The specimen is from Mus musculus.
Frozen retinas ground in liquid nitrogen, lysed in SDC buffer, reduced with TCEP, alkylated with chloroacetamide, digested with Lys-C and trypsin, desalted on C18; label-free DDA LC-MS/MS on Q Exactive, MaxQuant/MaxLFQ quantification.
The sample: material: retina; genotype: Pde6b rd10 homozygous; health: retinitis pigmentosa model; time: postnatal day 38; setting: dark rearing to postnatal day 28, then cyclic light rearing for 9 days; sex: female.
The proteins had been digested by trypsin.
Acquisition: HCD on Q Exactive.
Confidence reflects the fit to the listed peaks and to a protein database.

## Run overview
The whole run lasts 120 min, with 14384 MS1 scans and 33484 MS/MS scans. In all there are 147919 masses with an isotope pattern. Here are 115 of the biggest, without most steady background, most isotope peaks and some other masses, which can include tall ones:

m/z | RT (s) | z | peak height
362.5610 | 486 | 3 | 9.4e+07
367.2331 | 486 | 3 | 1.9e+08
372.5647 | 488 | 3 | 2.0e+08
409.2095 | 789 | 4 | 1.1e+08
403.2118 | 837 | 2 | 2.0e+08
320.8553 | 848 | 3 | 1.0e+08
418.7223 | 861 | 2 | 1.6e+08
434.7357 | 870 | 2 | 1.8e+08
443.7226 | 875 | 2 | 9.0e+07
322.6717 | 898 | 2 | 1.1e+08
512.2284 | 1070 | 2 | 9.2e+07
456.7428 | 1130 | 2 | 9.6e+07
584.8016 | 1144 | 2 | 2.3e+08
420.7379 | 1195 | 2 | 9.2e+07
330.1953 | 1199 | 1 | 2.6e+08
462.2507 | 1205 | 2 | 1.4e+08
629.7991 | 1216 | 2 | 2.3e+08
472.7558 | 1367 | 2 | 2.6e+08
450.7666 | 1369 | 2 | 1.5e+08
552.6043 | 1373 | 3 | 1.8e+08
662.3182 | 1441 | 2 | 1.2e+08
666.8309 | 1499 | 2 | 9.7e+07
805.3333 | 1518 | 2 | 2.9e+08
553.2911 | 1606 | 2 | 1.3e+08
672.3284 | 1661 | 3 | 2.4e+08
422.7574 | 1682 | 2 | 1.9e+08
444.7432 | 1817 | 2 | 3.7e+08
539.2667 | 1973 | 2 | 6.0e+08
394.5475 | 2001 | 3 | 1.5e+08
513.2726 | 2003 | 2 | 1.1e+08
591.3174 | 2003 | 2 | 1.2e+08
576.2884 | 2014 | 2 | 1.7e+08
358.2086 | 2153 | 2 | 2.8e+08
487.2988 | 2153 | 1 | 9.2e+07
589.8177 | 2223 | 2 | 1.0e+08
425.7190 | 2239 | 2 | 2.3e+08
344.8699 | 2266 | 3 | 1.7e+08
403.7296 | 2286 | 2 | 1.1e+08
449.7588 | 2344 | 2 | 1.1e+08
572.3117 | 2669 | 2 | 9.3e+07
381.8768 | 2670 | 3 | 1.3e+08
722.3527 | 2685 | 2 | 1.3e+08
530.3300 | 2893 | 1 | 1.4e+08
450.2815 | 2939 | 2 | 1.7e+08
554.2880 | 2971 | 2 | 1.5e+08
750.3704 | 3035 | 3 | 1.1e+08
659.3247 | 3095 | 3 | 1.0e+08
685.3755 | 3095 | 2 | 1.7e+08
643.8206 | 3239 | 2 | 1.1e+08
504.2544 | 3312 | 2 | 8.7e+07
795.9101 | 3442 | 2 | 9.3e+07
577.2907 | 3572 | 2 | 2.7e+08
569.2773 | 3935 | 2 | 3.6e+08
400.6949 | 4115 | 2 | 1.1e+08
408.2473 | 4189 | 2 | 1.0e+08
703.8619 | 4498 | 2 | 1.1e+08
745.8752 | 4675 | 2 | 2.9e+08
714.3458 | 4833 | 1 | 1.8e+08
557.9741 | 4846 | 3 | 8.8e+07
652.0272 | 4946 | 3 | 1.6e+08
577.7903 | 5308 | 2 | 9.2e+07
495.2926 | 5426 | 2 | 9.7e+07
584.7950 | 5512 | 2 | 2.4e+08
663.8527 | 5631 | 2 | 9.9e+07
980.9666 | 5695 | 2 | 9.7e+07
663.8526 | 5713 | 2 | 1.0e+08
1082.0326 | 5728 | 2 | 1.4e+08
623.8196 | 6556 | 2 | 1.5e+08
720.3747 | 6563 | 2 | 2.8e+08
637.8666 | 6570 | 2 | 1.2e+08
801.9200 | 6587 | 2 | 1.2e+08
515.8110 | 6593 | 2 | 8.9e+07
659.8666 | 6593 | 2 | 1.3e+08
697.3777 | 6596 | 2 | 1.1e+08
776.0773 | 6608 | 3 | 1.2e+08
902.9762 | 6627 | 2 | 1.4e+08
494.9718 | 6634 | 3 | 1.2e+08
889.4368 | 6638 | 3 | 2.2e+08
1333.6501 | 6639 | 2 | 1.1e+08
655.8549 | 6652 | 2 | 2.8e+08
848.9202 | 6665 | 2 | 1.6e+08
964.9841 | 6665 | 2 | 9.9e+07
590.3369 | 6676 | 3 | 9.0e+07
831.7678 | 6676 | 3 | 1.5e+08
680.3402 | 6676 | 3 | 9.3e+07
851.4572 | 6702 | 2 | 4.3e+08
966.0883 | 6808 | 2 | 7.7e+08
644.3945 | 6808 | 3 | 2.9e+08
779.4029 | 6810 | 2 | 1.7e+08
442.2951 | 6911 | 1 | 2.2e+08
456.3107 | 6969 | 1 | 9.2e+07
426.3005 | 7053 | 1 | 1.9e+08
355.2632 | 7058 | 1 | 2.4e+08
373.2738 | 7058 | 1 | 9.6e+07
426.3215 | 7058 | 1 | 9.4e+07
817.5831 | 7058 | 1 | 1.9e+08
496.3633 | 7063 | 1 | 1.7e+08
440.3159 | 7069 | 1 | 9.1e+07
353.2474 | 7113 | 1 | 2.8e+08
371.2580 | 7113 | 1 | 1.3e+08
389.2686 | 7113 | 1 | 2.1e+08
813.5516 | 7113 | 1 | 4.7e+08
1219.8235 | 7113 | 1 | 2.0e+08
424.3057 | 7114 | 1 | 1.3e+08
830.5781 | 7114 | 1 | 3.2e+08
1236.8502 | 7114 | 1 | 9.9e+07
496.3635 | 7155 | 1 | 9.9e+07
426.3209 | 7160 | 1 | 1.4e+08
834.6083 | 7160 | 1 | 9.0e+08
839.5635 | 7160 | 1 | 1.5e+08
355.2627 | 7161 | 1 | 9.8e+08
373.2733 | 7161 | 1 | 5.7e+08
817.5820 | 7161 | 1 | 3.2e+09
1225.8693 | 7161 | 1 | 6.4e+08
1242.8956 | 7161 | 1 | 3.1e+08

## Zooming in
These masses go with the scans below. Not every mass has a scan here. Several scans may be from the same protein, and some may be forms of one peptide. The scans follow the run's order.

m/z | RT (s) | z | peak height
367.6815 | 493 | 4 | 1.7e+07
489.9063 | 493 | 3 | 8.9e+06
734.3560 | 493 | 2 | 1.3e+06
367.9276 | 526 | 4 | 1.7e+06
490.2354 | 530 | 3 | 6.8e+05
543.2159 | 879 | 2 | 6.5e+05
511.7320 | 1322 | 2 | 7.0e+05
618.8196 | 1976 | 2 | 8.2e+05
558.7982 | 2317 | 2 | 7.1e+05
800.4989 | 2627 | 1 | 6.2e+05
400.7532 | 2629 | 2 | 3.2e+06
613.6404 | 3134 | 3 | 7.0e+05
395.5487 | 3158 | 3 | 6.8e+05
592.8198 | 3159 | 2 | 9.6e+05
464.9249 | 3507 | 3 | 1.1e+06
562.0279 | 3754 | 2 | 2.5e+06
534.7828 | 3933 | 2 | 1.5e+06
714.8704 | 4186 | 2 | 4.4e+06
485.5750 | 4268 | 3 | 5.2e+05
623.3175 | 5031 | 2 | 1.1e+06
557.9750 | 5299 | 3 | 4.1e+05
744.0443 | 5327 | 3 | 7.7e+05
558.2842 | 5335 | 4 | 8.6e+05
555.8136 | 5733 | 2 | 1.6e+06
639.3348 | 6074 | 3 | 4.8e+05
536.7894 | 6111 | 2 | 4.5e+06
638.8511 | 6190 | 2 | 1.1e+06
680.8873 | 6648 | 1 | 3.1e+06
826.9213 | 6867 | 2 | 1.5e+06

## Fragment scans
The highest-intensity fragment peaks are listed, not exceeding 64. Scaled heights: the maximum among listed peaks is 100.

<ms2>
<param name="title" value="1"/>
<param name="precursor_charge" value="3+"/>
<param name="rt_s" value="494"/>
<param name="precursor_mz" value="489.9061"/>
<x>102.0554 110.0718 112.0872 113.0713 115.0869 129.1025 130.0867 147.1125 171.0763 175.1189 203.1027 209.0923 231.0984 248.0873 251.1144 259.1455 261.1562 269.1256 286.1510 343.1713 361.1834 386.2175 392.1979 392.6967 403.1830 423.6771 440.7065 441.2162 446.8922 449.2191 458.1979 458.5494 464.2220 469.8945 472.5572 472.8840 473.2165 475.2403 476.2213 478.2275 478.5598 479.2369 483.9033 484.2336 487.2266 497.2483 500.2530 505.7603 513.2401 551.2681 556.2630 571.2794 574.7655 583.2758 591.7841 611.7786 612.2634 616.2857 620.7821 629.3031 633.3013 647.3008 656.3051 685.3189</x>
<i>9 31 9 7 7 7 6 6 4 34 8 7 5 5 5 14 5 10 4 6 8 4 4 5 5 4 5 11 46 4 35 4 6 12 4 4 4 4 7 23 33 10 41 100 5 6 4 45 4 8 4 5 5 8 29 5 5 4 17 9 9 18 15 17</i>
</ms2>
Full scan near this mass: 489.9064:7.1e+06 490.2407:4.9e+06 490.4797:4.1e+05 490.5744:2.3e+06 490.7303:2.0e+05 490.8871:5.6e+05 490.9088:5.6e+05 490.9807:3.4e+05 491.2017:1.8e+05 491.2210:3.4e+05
Explained peaks:
* 175.1189 = y1 +R
* 361.1834 = y3 +GE
* 259.1455 = y4^2 +R
* 392.1979 = y6^2 +HE
* 449.2191 = y7^2 +N
* 505.7603 = y8^2 +I
* 591.7841 = y10^2 +GD
* 446.8922 = y11^3 +R
* 286.1510 = b2 +ER
* 343.1713 = b3 +G
* 458.1979 = b4 +D
* 571.2794 = b5 +I
* 685.3189 = b6 +N
* 476.2213 = b8^2 +HE
* 647.3008 = b11^2 +RGE
* 500.2530 = y4-NH3
* 629.3031 = y5-NH3
* 440.7065 = y7-NH3^2
* 497.2483 = y8-NH3^2
* 583.2758 = y10-NH3^2
* 269.1256 = b2-NH3
* 403.1830 = b7-NH3^2
* 102.0554 = a1
* 483.9033 = parent-H2O^3
* 484.2336 = parent-NH3^3
* 110.0718 = H immonium
* 112.0872 = R-NH3 immonium
Peptide: ERGDINHERGER
Chance of being right: 98%
Source protein: Sodium/potassium-transporting ATPase subunit beta-1 (Atp1b1, P14094)

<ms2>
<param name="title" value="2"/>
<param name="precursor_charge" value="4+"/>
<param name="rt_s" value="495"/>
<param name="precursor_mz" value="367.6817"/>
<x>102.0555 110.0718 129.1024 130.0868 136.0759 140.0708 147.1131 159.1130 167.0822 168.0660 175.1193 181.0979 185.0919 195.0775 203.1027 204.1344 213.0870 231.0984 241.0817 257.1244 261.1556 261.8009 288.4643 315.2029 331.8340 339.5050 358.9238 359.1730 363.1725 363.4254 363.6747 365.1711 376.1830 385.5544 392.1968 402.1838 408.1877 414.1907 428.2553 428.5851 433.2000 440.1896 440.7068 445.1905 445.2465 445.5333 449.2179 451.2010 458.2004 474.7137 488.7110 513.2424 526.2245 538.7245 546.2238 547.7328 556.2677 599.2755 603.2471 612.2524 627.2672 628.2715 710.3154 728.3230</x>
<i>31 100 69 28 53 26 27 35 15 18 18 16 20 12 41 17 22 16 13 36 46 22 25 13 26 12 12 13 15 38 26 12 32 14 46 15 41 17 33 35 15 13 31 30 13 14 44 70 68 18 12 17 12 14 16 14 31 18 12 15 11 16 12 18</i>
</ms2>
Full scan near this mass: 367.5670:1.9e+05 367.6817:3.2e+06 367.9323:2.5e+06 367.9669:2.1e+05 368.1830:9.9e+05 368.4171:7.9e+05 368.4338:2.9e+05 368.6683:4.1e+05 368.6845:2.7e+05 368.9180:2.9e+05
Same neutral mass as scan 1, at another charge and at about the same time. The peaks in common include that scan's b4, y1, y6^2 and y7^2.
Explained peaks:
* 175.1193 = y1 +R
* 181.0979 = y3^2 +GE
* 392.1968 = y6^2 +HER
* 261.8009 = y6^3
* 449.2179 = y7^2 +N
* 458.2004 = b4
* 440.7068 = y7-NH3^2
* 440.1896 = b4-H2O
* 102.0555 = a1
* 363.4254 = parent-NH3^4
* 110.0718 = H immonium
* 363.6747 = parent-NH3^4 isotope
Peptide: ERGDINHERGER
Chance of being right: 90%
Source protein: Sodium/potassium-transporting ATPase subunit beta-1 (Atp1b1, P14094)

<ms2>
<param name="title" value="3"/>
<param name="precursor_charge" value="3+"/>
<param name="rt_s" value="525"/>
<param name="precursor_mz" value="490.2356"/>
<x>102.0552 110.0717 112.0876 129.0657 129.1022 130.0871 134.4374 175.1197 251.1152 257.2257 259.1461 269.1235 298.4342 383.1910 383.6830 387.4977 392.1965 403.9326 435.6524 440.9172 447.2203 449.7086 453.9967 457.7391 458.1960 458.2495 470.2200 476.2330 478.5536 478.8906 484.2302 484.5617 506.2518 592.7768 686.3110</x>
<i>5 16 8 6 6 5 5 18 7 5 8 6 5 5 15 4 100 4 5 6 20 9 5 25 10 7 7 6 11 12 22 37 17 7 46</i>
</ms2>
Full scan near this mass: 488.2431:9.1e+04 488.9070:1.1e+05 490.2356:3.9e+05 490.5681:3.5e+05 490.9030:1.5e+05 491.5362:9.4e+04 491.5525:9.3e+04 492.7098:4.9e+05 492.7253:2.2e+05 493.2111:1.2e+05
Compared with scan 2, this peptide measures about 0.99 Da heavier. Recurring here: scan 2's b4, y1 and y6^2. Moved by the same mass, divided by the ion's charge: that scan's y7^2 to 449.7086.
Explained peaks:
* 175.1197 = y1 +R
* 259.1461 = y4^2 +RGE
* 392.1965 = y6^2 +HE
* 449.7086 = y7^2 +N[Deamidated]
* 506.2518 = y8^2 +I
* 447.2203 = y11^3 +RGD
* 458.1960 = b4
* 686.3110 = b6 +IN[Deamidated]
* 383.1910 = y6-H2O^2
* 383.6830 = y6-NH3^2
* 269.1235 = b2-NH3
* 102.0552 = a1
* 484.2302 = parent-H2O^3
* 484.5617 = parent-NH3^3
* 110.0717 = H immonium
* 112.0876 = R-NH3 immonium
Peptide: ERGDIN[Deamidated]HERGER
Chance of being right: 75%
Source protein: Sodium/potassium-transporting ATPase subunit beta-1 (Atp1b1, P14094), if the peptide is right

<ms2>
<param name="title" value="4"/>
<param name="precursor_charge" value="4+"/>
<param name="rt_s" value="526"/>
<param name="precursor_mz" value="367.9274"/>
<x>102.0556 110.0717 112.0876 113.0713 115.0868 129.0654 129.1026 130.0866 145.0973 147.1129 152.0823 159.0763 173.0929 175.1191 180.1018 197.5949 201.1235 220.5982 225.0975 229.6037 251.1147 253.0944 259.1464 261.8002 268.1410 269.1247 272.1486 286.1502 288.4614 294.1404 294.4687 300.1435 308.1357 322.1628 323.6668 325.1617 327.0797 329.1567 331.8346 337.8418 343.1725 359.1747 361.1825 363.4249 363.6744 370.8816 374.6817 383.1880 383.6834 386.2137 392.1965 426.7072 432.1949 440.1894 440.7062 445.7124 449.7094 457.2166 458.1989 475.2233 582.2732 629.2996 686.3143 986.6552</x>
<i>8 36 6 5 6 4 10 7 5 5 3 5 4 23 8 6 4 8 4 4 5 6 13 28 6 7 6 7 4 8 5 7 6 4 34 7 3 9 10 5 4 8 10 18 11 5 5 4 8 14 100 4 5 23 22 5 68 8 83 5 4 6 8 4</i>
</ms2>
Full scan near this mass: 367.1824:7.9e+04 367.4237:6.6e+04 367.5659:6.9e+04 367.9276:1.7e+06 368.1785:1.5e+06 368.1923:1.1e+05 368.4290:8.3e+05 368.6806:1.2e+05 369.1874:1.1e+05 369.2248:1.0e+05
Against scan 2, this peptide measures about 0.98 Da heavier. Shared peaks include that scan's b4, y1, y6^2 and y6^3. Shifted by that mass, divided by the ion's charge: scan 2's y7^2 to 449.7094.
Explained peaks:
* 175.1191 = y1 +R
* 361.1825 = y3 +GE
* 259.1464 = y4^2 +R
* 323.6668 = y5^2 +E
* 392.1965 = y6^2 +H
* 261.8002 = y6^3
* 449.7094 = y7^2 +N[Deamidated]
* 300.1435 = y7^3
* 286.1502 = b2 +ER
* 343.1725 = b3 +G
* 458.1989 = b4 +D
* 229.6037 = b4^2
* 686.3143 = b6 +IN[Deamidated]
* 432.1949 = b11^3
* 629.2996 = y5-NH3
* 383.1880 = y6-H2O^2
* 383.6834 = y6-NH3^2
* 440.7062 = y7-H2O^2
* 268.1410 = b2-H2O
* 269.1247 = b2-NH3
* 325.1617 = b3-H2O
* 440.1894 = b4-H2O
* 220.5982 = b4-H2O^2
* 102.0556 = a1
* 363.4249 = parent-H2O^4
* 363.6744 = parent-NH3^4
* 225.0975 = int(N[Deamidated]H-CO)
* 253.0944 = int(N[Deamidated]H)
* 329.1567 = int(RGD)
* 110.0717 = H immonium
* 112.0876 = R-NH3 immonium
Peptide: ERGDIN[Deamidated]HERGER
Chance of being right: 99%
Source protein: Sodium/potassium-transporting ATPase subunit beta-1 (Atp1b1, P14094)

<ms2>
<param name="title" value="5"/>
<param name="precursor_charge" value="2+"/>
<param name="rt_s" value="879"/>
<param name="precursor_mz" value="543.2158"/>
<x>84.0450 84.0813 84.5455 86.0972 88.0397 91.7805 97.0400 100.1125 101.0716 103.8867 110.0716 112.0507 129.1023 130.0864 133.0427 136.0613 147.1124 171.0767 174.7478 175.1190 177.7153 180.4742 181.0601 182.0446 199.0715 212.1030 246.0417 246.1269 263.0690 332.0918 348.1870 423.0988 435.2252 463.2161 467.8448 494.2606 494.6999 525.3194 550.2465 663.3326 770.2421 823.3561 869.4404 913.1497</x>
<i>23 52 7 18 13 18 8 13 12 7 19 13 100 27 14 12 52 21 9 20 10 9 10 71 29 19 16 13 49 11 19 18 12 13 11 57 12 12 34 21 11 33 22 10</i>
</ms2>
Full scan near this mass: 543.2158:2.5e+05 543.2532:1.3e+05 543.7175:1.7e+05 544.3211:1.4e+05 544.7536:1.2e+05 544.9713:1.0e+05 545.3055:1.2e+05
Explained peaks:
* 147.1124 = y1 +K
* 348.1870 = y3 +SN
* 463.2161 = y4 +D
* 550.2465 = y5 +S
* 663.3326 = y6 +L
* 823.3561 = y7 +C[Carbamidomethyl]
* 263.0690 = b2 +DM[Oxidation]
* 423.0988 = b3 +C[Carbamidomethyl]
* 129.1023 = y1-H2O
* 130.0864 = y1-NH3
* 199.0715 = b2-CH4SO
* 88.0397 = a1
* 84.0813 = K-NH3 immonium
* 86.0972 = L/I immonium
* 133.0427 = C(cam) immonium
Peptide: DM[Oxidation]C[Carbamidomethyl]LSDSNK
Chance of being right: 99%
Source protein: Synaptic vesicle glycoprotein 2A (Sv2a, Q9JIS5)

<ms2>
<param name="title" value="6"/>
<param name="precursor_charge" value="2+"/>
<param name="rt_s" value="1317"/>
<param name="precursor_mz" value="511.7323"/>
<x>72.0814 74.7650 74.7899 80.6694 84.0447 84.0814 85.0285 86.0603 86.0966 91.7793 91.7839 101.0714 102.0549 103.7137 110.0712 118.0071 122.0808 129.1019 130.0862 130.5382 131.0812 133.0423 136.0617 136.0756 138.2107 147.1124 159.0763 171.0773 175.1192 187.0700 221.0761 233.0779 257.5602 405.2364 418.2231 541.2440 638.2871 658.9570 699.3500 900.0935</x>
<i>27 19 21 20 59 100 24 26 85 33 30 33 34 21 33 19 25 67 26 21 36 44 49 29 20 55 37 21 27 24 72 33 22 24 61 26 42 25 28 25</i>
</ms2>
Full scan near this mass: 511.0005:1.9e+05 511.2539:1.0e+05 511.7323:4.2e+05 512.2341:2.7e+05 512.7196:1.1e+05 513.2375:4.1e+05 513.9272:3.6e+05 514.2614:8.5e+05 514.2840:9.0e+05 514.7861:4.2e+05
Explained peaks: none
Peptide: no confident match

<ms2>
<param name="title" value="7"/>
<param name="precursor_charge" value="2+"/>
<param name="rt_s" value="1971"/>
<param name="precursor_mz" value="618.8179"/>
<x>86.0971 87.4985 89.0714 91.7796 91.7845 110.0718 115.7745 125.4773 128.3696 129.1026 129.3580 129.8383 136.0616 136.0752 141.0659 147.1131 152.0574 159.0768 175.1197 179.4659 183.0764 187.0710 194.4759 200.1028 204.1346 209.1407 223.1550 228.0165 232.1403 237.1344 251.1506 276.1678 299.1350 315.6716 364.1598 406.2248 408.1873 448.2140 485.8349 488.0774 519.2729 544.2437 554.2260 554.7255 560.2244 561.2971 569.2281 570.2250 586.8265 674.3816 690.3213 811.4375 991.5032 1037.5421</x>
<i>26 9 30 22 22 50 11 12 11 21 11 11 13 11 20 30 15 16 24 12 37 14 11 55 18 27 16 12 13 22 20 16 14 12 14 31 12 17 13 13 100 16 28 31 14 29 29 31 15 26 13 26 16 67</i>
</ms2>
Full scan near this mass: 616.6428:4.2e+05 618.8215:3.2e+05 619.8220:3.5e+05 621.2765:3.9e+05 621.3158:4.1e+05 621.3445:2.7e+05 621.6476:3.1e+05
Explained peaks:
* 175.1197 = y1 +R
* 232.1403 = y2 +G
* 448.2140 = y4 +SE
* 561.2971 = y5 +I
* 674.3816 = y6 +I
* 811.4375 = y7 +H
* 406.2248 = y7^2
* 1037.5421 = y9 +PE
* 519.2729 = y9^2
* 200.1028 = b2 +AQ
* 183.0764 = b2-NH3
* 408.1873 = b4-H2O
* 159.0768 = int(EG-CO)
* 187.0710 = int(EG)
* 223.1550 = int(HI-CO)
* 251.1506 = int(HI)
* 364.1598 = int(PEH)
* 86.0971 = L/I immonium
* 110.0718 = H immonium
Peptide: AQPEHIISEGR
Chance of being right: 99%
Source protein: 3-mercaptopyruvate sulfurtransferase (Mpst, Q99J99)

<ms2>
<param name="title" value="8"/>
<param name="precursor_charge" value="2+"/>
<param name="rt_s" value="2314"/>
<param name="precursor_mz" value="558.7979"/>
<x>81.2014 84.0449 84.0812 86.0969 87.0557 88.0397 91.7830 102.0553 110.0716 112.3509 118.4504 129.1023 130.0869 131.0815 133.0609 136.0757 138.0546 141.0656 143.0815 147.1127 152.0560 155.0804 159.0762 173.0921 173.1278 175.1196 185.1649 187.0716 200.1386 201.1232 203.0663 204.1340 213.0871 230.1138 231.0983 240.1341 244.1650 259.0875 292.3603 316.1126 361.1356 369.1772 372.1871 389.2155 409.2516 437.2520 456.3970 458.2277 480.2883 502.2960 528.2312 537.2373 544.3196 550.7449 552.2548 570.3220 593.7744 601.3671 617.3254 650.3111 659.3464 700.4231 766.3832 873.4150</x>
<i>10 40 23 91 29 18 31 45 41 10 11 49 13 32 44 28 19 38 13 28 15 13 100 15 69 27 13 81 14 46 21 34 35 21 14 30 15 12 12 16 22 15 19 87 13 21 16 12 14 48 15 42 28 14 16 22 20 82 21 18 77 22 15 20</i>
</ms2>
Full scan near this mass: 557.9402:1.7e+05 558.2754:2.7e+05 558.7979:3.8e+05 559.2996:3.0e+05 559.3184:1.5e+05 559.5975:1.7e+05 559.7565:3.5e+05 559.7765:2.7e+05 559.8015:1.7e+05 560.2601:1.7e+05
Explained peaks:
* 147.1127 = y1 +K
* 204.1340 = y2 +G
* 389.2155 = y4 +GQ
* 502.2960 = y5 +I
* 601.3671 = y6 +V
* 700.4231 = y7 +V
* 187.0716 = b2 +GE
* 316.1126 = b3 +E
* 129.1023 = y1-H2O
* 130.0869 = y1-NH3
* 372.1871 = y4-NH3
* 159.0762 = a2
* 84.0449 = E-H2O immonium
* 84.0812 = K-NH3 immonium
* 86.0969 = L/I immonium
* 102.0553 = E immonium
Peptide: GEETVVIGQGK
Chance of being right: 99%
Source protein: Kinesin heavy chain isoform 5C (Kif5c, P28738)

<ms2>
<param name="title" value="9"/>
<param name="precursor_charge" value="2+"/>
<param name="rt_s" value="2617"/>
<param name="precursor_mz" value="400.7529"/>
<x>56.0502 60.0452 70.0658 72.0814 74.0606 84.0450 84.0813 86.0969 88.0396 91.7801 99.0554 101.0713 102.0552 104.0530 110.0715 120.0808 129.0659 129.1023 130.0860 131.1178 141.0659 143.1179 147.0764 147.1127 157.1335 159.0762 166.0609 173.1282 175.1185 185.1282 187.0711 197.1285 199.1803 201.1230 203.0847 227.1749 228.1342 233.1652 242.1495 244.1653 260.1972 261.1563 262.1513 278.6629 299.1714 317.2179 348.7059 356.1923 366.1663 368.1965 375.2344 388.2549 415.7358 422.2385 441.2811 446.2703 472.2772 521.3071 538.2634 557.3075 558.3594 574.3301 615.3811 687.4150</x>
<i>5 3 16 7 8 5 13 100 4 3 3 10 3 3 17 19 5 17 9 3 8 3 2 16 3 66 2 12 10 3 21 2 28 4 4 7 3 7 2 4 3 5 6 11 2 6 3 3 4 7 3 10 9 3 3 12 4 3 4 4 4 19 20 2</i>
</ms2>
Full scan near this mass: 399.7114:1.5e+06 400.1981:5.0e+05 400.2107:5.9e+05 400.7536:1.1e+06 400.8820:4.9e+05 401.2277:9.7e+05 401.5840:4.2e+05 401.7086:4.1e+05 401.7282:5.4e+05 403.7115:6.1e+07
Explained peaks:
* 175.1185 = y1 +R
* 262.1513 = y2 +S
* 375.2344 = y3 +I
* 446.2703 = y4 +A
* 574.3301 = y5 +Q
* 687.4150 = y6 +L
* 227.1749 = b2 +LL
* 557.3075 = y5-NH3
* 278.6629 = y5-H2O^2
* 199.1803 = a2
* 60.0452 = S immonium
* 84.0450 = Q-NH3 immonium
* 86.0969 = L/I immonium
* 101.0713 = Q immonium
Peptide: LLQAISR
Chance of being right: 90%
Source protein: Solute carrier family 12 member 5 (Slc12a5, Q91V14) (or a close relative)

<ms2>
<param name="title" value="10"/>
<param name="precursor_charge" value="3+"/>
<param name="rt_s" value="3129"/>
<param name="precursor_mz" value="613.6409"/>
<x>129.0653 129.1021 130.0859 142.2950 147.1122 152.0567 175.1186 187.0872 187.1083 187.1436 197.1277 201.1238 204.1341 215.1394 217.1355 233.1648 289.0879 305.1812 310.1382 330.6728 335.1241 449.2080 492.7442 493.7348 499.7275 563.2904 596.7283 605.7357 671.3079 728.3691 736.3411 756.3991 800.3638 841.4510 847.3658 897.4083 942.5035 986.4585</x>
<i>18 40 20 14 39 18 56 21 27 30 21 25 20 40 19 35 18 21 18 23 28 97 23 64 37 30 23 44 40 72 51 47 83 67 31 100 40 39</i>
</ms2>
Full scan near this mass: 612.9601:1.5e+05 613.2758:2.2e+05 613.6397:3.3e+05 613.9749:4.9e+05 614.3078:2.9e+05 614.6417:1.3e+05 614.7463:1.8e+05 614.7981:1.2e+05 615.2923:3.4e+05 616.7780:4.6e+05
Explained peaks:
* 147.1122 = y1 +K
* 671.3079 = y6
* 800.3638 = y7 +E
* 897.4083 = y8 +P
* 449.2080 = y8^2
* 499.7275 = y9^2 +T
* 728.3691 = b6
* 841.4510 = b7 +L
* 942.5035 = b8 +T
* 129.1021 = y1-H2O
* 130.0859 = y1-NH3
* 563.2904 = b5-H2O
* 187.1436 = int(LT-CO)
* 197.1277 = int(LT-H2O)
* 215.1394 = int(LT)
Peptide: ERPPTFLTPEGNESHK
Chance of being right: 90%
Source protein: Neuronal cell adhesion molecule (Nrcam, Q810U4)

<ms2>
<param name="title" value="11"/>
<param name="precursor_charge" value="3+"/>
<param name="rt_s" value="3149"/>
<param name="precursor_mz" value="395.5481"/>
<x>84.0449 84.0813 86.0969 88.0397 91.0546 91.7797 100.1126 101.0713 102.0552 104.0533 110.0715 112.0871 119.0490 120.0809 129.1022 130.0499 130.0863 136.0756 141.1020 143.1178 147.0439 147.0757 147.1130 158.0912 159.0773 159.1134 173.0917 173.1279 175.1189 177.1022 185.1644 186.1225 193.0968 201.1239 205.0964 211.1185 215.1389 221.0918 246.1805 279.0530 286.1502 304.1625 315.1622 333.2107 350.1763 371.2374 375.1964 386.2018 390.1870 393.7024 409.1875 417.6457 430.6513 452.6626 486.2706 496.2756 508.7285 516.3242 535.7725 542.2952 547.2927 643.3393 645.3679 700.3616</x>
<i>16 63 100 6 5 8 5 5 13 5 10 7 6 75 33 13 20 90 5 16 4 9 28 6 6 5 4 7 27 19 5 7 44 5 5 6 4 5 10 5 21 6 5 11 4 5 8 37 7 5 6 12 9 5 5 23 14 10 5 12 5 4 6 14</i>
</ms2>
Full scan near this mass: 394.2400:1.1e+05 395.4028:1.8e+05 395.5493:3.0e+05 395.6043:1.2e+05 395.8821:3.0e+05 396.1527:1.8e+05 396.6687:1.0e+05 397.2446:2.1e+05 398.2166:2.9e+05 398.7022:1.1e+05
Explained peaks:
* 147.1130 = y1 +K
* 246.1805 = y2 +V
* 333.2107 = y3 +S
* 496.2756 = y4 +Y
* 643.3393 = y5 +F
* 700.3616 = y6 +G
* 186.1225 = b2 +KG
* 315.1622 = b3 +E
* 386.2018 = b4 +A
* 542.2952 = b6 +VG
* 129.1022 = y1-H2O
* 130.0863 = y1-NH3
* 304.1625 = int(VGF)
* 84.0449 = E-H2O immonium
* 84.0813 = K-NH3 immonium
* 102.0552 = E immonium
* 120.0809 = F immonium
* 136.0756 = Y immonium
Peptide: KGEAVGFYSVK
Chance of being right: 99%
Source protein: Soluble lamin-associated protein of 75 kDa (Fam169a, Q5XG69)

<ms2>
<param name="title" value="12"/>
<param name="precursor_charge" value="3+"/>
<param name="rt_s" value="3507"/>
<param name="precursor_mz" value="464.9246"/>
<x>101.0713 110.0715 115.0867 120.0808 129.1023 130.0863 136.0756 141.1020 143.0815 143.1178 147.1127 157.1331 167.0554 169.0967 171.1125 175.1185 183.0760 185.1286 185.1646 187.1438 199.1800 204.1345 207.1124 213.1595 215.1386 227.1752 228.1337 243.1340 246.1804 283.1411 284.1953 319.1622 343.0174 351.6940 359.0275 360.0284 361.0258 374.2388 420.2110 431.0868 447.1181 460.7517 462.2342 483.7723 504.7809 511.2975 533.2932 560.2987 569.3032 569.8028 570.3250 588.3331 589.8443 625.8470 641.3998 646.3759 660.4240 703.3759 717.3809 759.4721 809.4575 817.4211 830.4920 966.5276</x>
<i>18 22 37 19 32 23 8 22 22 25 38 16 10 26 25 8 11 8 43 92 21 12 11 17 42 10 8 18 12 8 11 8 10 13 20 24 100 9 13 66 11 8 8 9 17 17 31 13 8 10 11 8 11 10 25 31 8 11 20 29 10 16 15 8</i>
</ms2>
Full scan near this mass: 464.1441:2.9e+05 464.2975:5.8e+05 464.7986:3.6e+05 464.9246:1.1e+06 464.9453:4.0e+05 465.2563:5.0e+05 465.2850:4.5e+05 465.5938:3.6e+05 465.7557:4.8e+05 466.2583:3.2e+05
Explained peaks:
* 147.1127 = y1 +K
* 374.2388 = y3 +NI
* 511.2975 = y4 +H
* 809.4575 = y7 +NAL
* 504.7809 = y9^2 +AQ
* 569.3032 = y10^2 +E
* 625.8470 = y11^2 +L
* 143.0815 = b2 +AA
* 129.1023 = y1-H2O
* 130.0863 = y1-NH3
* 460.7517 = y8-NH3^2
* 560.2987 = y10-H2O^2
* 115.0867 = a2
* 101.0713 = Q immonium
* 110.0715 = H immonium
* 569.8028 = y10^2 isotope
Peptide: AALEAQNALHNIK
Chance of being right: 99%
Source protein: CUGBP Elav-like family member 2 (Celf2, Q9Z0H4)

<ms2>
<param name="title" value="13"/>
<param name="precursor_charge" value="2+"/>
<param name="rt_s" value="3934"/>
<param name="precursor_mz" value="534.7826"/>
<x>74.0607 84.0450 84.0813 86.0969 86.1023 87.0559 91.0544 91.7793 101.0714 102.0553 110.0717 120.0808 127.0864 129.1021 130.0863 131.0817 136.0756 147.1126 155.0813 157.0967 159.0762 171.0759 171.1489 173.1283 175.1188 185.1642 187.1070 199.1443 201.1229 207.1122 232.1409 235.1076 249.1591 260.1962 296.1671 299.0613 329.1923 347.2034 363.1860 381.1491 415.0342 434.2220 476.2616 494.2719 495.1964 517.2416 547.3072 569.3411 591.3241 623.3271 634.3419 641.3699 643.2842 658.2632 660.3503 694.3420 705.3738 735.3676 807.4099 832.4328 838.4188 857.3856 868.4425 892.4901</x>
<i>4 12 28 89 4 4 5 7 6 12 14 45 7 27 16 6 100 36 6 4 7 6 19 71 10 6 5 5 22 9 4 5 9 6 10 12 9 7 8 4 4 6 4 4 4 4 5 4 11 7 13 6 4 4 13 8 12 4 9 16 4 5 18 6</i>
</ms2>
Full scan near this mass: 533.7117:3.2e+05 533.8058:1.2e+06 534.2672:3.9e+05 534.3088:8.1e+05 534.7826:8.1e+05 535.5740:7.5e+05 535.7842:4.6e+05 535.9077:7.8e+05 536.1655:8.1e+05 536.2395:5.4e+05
Explained peaks:
* 147.1126 = y1 +K
* 363.1860 = y3 +SE
* 434.2220 = y4 +A
* 547.3072 = y5 +L
* 634.3419 = y6 +S
* 705.3738 = y7 +A
* 868.4425 = y8 +Y
* 201.1229 = b2 +SL
* 129.1021 = y1-H2O
* 130.0863 = y1-NH3
* 173.1283 = a2
* 131.0817 = int(AS-CO)
* 159.0762 = int(AS)
* 207.1122 = int(YA-CO)
* 235.1076 = int(YA)
* 84.0450 = E-H2O immonium
* 84.0813 = K-NH3 immonium
* 86.0969 = L/I immonium
* 102.0553 = E immonium
* 136.0756 = Y immonium
Peptide: SLYASLASEK
Chance of being right: 99%
Source protein: Microtubule-associated protein 1B (Map1b, P14873)

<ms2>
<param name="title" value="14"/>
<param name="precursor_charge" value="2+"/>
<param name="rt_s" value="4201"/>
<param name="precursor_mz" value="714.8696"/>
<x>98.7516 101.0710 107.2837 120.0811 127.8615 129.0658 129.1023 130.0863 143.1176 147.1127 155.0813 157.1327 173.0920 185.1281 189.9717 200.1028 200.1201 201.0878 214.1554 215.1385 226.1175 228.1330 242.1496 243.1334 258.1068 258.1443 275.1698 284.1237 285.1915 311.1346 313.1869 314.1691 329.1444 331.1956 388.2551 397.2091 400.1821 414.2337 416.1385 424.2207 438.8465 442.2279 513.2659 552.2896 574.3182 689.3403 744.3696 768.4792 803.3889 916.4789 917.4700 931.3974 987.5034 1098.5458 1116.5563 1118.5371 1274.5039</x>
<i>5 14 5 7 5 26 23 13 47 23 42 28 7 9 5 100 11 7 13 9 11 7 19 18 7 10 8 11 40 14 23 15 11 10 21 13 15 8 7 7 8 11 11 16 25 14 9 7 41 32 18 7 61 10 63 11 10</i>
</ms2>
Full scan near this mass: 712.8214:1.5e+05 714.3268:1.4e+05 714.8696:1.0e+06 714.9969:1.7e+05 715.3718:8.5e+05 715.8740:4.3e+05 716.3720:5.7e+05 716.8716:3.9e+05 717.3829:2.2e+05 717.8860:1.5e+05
Explained peaks:
* 147.1127 = y1 +K
* 275.1698 = y2 +Q
* 388.2551 = y3 +L
* 574.3182 = y5 +GE
* 689.3403 = y6 +D
* 803.3889 = y7 +N
* 916.4789 = y8 +L
* 987.5034 = y9 +A
* 1116.5563 = y10 +E
* 129.0658 = b2 +GA
* 200.1028 = b3 +A
* 313.1869 = b4 +I
* 442.2279 = b5 +E
* 513.2659 = b6 +A
* 129.1023 = y1-H2O
* 130.0863 = y1-NH3
* 258.1443 = y2-NH3
* 1098.5458 = y10-H2O
* 424.2207 = b5-H2O
* 101.0710 = a2
* 285.1915 = a4
* 414.2337 = a5
* 157.1327 = int(AI-CO)
* 173.0920 = int(EA-CO)
* 185.1281 = int(AI)
* 201.0878 = int(EA)
* 214.1554 = int(LQ-CO)
* 215.1385 = int(IE-CO)
* 228.1330 = int(LN)
* 242.1496 = int(LQ)
* 243.1334 = int(IE)
* 314.1691 = int(AIE)
* 400.1821 = int(LNDG)
* 416.1385 = int(NDGE)
Peptide: GAAIEALNDGELQK
Chance of being right: 99%
Source protein: Hsc70-interacting protein (St13, Q99L47)

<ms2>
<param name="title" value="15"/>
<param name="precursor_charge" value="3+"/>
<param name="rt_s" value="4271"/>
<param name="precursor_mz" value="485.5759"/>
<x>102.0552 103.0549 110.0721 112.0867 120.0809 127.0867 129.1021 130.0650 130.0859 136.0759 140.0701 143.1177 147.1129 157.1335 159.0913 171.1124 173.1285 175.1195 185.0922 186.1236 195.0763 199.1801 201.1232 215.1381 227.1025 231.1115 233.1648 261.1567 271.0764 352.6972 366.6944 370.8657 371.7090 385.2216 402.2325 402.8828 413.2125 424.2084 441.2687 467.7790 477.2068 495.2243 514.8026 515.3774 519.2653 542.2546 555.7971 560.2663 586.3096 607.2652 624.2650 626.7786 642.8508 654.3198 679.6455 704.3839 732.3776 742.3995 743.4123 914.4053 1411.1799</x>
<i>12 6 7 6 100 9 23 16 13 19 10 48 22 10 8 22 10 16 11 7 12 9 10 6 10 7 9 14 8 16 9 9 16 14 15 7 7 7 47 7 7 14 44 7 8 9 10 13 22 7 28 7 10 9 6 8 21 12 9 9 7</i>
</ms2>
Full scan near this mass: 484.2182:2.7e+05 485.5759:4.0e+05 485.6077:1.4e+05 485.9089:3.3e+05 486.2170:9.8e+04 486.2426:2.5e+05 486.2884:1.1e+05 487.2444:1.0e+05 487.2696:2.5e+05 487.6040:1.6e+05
Explained peaks:
* 147.1129 = y1 +K
* 495.2243 = y5
* 624.2650 = y6 +E
* 654.3198 = y11^2
* 261.1567 = b2 +FL
* 732.3776 = b5 +REW
* 366.6944 = b5^2
* 129.1021 = y1-H2O
* 130.0859 = y1-NH3
* 186.1236 = y2-H2O
* 477.2068 = y5-H2O
* 560.2663 = y6-CH4SO
* 233.1648 = a2
* 704.3839 = a5
* 102.0552 = E immonium
* 112.0867 = R-NH3 immonium
* 120.0809 = F immonium
* 159.0913 = W immonium
Peptide: FLREWVESM[Oxidation]GGK
Chance of being right: 99%
Source protein: Hsc70-interacting protein (St13, Q99L47)

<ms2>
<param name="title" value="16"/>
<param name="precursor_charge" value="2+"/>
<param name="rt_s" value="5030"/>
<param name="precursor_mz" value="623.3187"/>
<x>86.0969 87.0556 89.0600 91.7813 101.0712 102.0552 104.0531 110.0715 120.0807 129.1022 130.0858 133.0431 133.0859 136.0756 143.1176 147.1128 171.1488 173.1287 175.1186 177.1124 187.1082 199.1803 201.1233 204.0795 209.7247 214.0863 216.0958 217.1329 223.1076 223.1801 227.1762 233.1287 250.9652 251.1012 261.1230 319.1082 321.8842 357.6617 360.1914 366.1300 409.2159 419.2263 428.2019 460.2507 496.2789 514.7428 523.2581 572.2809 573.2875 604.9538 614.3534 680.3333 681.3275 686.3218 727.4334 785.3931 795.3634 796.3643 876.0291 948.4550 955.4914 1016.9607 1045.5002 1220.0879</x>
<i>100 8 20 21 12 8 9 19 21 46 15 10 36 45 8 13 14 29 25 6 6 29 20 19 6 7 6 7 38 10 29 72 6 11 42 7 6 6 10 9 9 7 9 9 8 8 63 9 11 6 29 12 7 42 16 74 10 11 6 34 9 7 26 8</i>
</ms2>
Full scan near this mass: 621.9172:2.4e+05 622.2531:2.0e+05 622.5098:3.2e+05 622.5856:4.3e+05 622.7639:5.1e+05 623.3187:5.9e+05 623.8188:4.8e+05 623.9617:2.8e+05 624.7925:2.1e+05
Explained peaks:
* 175.1186 = y1 +R
* 409.2159 = y3 +SF
* 572.2809 = y4 +Y
* 686.3218 = y5 +N
* 785.3931 = y6 +V
* 948.4550 = y7 +Y
* 1045.5002 = y8 +P
* 523.2581 = y8^2
* 201.1233 = b2 +LS
* 514.7428 = y8-NH3^2
* 173.1287 = a2
* 223.1076 = int(YS-CO)
* 233.1287 = int(PY-CO)
* 251.1012 = int(YS)
* 261.1230 = int(PY)
* 360.1914 = int(PYV)
* 86.0969 = L/I immonium
* 87.0556 = N immonium
* 120.0807 = F immonium
* 136.0756 = Y immonium
Peptide: LSPYVNYSFR
Chance of being right: 99%
Source protein: Neuronal cell adhesion molecule (Nrcam, Q810U4)

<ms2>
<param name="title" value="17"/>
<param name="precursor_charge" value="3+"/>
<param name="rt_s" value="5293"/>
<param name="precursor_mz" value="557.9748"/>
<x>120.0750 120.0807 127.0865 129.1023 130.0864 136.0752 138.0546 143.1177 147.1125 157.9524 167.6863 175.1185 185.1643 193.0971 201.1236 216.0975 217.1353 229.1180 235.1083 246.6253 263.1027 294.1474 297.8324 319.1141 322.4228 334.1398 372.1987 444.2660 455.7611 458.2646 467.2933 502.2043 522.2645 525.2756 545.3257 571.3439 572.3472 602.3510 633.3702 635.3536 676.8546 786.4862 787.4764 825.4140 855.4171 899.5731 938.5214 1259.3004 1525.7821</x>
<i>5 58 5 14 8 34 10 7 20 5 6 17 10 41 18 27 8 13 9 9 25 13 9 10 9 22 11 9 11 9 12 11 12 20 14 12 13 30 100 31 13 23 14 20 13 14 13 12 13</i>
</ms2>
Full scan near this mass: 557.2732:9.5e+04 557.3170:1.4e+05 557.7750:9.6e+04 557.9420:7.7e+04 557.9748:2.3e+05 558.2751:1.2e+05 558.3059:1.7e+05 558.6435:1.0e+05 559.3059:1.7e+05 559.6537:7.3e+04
Explained peaks:
* 147.1125 = y1 +K
* 294.1474 = y2 +M[Oxidation]
* 522.2645 = y4 +LD
* 635.3536 = y5 +I
* 216.0975 = b3 +GTG
* 372.1987 = b4 +R
* 825.4140 = b8
* 938.5214 = b9 +L
* 1525.7821 = b14
* 129.1023 = y1-H2O
* 130.0864 = y1-NH3
* 571.3439 = y5-CH4SO
Peptide: GTGRIPDQLVILDM[Oxidation]K
Chance of being right: 99%
Source protein: Transmembrane emp24 domain-containing protein 10 (Tmed10, Q9D1D4)

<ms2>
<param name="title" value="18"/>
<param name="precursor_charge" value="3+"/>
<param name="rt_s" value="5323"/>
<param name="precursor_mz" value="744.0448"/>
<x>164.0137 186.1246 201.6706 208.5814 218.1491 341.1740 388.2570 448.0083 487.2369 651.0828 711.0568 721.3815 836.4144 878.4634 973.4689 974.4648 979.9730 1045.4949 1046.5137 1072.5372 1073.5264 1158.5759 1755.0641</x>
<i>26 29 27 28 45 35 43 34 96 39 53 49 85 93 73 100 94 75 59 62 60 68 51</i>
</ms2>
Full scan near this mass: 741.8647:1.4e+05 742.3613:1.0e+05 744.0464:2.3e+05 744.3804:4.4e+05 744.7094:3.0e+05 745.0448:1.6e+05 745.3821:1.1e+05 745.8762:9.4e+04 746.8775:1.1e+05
Explained peaks:
* 218.1491 = y2 +AK
* 388.2570 = y4 +GL
* 721.3815 = y7 +GFE
* 836.4144 = y8 +D
* 973.4689 = y9 +H
* 487.2369 = y9^2
* 1072.5372 = y10 +V
* 979.9730 = y18^2
* 1045.4949 = b10
* 1158.5759 = b11 +I
Peptide: TGISEGHTVYIVHDGFEGLAK
Chance of being right: 90%
Source protein: ATP-dependent 6-phosphofructokinase, liver type (Pfkl, P12382)

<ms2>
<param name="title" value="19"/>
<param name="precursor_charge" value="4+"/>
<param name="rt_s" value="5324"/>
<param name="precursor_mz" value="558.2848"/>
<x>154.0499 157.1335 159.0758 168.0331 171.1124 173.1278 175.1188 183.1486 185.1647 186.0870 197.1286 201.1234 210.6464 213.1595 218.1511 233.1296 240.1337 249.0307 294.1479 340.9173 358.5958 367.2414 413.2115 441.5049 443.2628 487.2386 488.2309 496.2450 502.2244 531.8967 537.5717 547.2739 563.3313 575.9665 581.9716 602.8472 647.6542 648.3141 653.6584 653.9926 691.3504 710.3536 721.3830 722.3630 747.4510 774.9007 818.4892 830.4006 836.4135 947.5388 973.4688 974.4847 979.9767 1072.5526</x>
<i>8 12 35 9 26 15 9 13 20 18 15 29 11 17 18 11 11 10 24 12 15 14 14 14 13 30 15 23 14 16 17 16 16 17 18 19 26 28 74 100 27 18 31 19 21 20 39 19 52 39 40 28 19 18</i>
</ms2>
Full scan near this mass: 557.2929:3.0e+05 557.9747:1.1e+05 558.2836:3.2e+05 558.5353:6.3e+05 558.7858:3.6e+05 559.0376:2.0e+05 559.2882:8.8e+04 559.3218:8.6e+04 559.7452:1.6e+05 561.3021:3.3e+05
The same neutral mass as scan 18, at another charge and at about the same time. The peaks in common include that scan's y2, y7, y8, y9, y9^2, y10 and y18^2.
Explained peaks:
* 218.1511 = y2 +AK
* 721.3830 = y7
* 836.4135 = y8 +D
* 973.4688 = y9 +H
* 487.2386 = y9^2
* 1072.5526 = y10 +V
* 774.9007 = y14^2
* 979.9767 = y18^2
* 653.6584 = y18^3
* 691.3504 = y19^3 +I
* 710.3536 = y20^3 +G
* 159.0758 = b2 +TG
* 488.2309 = b5 +ISE
* 201.1234 = y2-NH3
* 653.9926 = y18^3 isotope
Peptide: TGISEGHTVYIVHDGFEGLAK
Chance of being right: 99%
Source protein: ATP-dependent 6-phosphofructokinase, liver type (Pfkl, P12382)

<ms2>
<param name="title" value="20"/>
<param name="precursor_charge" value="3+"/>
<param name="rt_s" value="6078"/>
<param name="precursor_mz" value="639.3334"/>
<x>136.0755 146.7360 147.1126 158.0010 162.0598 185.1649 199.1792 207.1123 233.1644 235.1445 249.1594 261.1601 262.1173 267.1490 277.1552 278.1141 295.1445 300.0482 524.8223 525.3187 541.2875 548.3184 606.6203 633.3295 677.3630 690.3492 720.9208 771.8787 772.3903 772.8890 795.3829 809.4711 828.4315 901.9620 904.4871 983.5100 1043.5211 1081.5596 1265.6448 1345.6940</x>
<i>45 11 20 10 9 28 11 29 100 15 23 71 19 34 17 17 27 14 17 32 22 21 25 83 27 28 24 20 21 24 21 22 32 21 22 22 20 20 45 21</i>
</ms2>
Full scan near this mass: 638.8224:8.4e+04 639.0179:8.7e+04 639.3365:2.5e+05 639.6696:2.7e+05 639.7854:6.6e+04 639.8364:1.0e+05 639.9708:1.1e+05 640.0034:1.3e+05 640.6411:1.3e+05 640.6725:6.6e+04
Explained peaks:
* 147.1126 = y1 +K
* 548.3184 = y5
* 1081.5596 = y10
* 541.2875 = y10^2
* 1265.6448 = y12 +PS
* 633.3295 = y12^2
* 690.3492 = y13^2 +N
* 771.8787 = y14^2 +Y
* 828.4315 = y15^2 +I
* 901.9620 = y16^2 +F
* 261.1601 = b2 +LF
* 233.1644 = a2
* 249.1594 = int(IY-CO)
* 277.1552 = int(IY)
* 278.1141 = int(YN)
* 136.0755 = Y immonium
Peptide: LFIYNPSSGEFLGRTSK
Chance of being right: 99%
Source protein: Sodium/potassium-transporting ATPase subunit beta-3 (Atp1b3, P97370)

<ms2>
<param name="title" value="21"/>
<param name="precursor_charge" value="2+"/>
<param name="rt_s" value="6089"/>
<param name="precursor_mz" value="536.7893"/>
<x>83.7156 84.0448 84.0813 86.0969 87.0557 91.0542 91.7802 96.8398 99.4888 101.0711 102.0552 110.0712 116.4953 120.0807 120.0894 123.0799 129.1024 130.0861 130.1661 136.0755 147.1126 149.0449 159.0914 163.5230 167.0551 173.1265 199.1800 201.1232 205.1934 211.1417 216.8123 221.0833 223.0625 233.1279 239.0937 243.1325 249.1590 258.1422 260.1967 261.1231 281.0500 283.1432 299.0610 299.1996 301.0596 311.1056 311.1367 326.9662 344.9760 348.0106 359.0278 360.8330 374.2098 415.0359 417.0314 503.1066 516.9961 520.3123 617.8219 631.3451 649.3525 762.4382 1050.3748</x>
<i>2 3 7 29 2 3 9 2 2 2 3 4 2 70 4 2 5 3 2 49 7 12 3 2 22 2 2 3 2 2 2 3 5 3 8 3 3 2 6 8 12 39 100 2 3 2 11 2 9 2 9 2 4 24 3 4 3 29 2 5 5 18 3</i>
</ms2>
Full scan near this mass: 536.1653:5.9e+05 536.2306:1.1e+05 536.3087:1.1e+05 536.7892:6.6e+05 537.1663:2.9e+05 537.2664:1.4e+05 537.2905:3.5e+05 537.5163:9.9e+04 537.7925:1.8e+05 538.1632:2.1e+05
Explained peaks:
* 147.1126 = y1 +K
* 260.1967 = y2 +L
* 520.3123 = y4 +PY
* 649.3525 = y5 +E
* 762.4382 = y6 +L
* 311.1367 = b2 +FY
* 129.1024 = y1-H2O
* 130.0861 = y1-NH3
* 631.3451 = y5-H2O
* 283.1432 = a2
* 233.1279 = int(PY-CO)
* 243.1325 = int(LE)
* 261.1231 = int(PY)
* 374.2098 = int(PYL)
* 84.0448 = E-H2O immonium
* 84.0813 = K-NH3 immonium
* 86.0969 = L/I immonium
* 102.0552 = E immonium
* 120.0807 = F immonium
* 136.0755 = Y immonium
Peptide: FYLEPYLK
Chance of being right: 99%
Source protein: Cytochrome b-c1 complex subunit 7 (Uqcrb, Q9D855)

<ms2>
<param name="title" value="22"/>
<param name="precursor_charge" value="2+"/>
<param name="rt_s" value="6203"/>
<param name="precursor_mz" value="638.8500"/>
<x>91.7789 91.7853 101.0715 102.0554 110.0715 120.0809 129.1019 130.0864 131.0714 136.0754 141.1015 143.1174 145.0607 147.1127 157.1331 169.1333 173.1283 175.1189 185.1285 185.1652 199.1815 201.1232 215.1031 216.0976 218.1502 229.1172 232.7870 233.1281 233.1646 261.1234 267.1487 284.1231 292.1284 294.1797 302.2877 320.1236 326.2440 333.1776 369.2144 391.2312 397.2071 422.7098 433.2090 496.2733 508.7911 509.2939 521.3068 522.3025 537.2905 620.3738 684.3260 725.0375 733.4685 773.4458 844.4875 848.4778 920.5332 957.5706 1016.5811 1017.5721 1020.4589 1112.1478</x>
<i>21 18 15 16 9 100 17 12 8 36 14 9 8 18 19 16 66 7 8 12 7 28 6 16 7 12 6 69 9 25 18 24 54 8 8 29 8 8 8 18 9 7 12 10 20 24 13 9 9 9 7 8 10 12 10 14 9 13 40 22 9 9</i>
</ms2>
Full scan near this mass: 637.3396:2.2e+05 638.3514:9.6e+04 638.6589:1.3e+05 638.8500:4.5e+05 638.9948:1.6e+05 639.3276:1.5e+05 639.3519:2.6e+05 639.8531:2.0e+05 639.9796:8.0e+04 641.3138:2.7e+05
Explained peaks:
* 147.1127 = y1 +K
* 294.1797 = y2 +F
* 521.3068 = y4 +VQ
* 620.3738 = y5 +V
* 733.4685 = y6 +I
* 848.4778 = y7 +D
* 1016.5811 = y9 +PA
* 508.7911 = y9^2
* 261.1234 = b2 +PY
* 129.1019 = y1-H2O
* 130.0864 = y1-NH3
* 233.1281 = a2
* 284.1231 = int(PAD)
* 397.2071 = int(PADI)
* 496.2733 = int(PADIV)
* 101.0715 = Q immonium
* 120.0809 = F immonium
* 136.0754 = Y immonium
* 509.2939 = y9^2 isotope
Peptide: PYPADIVVQFK
Chance of being right: 99%
Source protein: Contactin-1 (Cntn1, P12960)

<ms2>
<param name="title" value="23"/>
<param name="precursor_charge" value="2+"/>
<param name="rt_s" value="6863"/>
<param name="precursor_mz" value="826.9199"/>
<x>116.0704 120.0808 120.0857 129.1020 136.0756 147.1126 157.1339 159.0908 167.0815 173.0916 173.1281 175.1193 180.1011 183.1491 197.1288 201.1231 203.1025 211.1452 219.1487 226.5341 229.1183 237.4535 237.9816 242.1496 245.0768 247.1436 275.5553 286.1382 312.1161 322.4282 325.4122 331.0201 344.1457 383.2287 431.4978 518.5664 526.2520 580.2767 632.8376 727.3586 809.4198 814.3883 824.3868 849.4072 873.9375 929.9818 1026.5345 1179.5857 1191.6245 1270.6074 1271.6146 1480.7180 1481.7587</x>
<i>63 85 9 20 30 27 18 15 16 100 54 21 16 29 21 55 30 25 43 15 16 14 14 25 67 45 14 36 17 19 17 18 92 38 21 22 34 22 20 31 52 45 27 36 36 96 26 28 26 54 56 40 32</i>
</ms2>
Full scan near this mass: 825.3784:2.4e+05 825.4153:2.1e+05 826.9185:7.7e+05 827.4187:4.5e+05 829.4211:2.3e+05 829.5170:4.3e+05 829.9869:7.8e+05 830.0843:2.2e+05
Explained peaks:
* 116.0704 = y1 +P
* 173.0916 = y2 +G
* 383.2287 = y4 +PL
* 245.0768 = b2 +ED
* 344.1457 = b3 +V
* 1270.6074 = b11
* 1179.5857 = y11-NH3
* 526.2520 = b5-H2O
* 120.0808 = F immonium
* 1271.6146 = b11 isotope
Peptide: EDVLSFIQSHNPLGP
Chance of being right: 90%
Source protein: Cap-specific mRNA (nucleoside-2'-O-)-methyltransferase 1 (Cmtr1, Q9DBC3)

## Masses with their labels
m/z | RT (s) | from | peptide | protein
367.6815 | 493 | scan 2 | ERGDINHERGER | Atp1b1
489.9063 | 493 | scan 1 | ERGDINHERGER | Atp1b1
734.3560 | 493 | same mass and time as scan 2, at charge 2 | ERGDINHERGER | Atp1b1
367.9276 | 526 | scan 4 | ERGDIN[Deamidated]HERGER | Atp1b1
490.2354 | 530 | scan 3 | ERGDIN[Deamidated]HERGER (uncertain) | Atp1b1, if the peptide is right
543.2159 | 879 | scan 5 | DM[Oxidation]C[Carbamidomethyl]LSDSNK | Sv2a
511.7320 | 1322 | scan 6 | unassigned | -
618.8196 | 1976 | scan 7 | AQPEHIISEGR | Mpst
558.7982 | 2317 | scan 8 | GEETVVIGQGK | Kif5c
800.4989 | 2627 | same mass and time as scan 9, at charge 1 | LLQAISR | Slc12a5 (or a close relative)
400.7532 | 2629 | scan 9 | LLQAISR | Slc12a5 (or a close relative)
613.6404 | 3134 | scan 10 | ERPPTFLTPEGNESHK | Nrcam
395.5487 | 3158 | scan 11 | KGEAVGFYSVK | Fam169a
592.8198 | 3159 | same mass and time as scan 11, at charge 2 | KGEAVGFYSVK | Fam169a
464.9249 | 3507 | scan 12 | AALEAQNALHNIK | Celf2
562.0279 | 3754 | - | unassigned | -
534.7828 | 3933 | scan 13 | SLYASLASEK | Map1b
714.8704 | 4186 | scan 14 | GAAIEALNDGELQK | St13
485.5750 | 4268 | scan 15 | FLREWVESM[Oxidation]GGK | St13
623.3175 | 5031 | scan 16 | LSPYVNYSFR | Nrcam
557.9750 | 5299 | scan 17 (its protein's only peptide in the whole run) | GTGRIPDQLVILDM[Oxidation]K | Tmed10 (rests on one peptide)
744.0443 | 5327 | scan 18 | TGISEGHTVYIVHDGFEGLAK | Pfkl
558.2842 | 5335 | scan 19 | TGISEGHTVYIVHDGFEGLAK | Pfkl
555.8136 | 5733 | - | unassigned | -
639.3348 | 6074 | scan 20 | LFIYNPSSGEFLGRTSK | Atp1b3
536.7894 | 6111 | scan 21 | FYLEPYLK | Uqcrb
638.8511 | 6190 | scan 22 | PYPADIVVQFK | Cntn1
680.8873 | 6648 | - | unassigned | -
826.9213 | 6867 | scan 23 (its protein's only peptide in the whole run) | EDVLSFIQSHNPLGP | Cmtr1 (rests on one peptide)

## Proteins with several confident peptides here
- Scans 10 and 16: 2 peptides of Neuronal cell adhesion molecule (Nrcam, Q810U4). These scans cover residues 259-274 and 705-714 of its 1256 residues.
- Scans 14 and 15: 2 peptides of Hsc70-interacting protein (St13, Q99L47). These scans cover residues 30-41 and 118-131 of its 371 residues.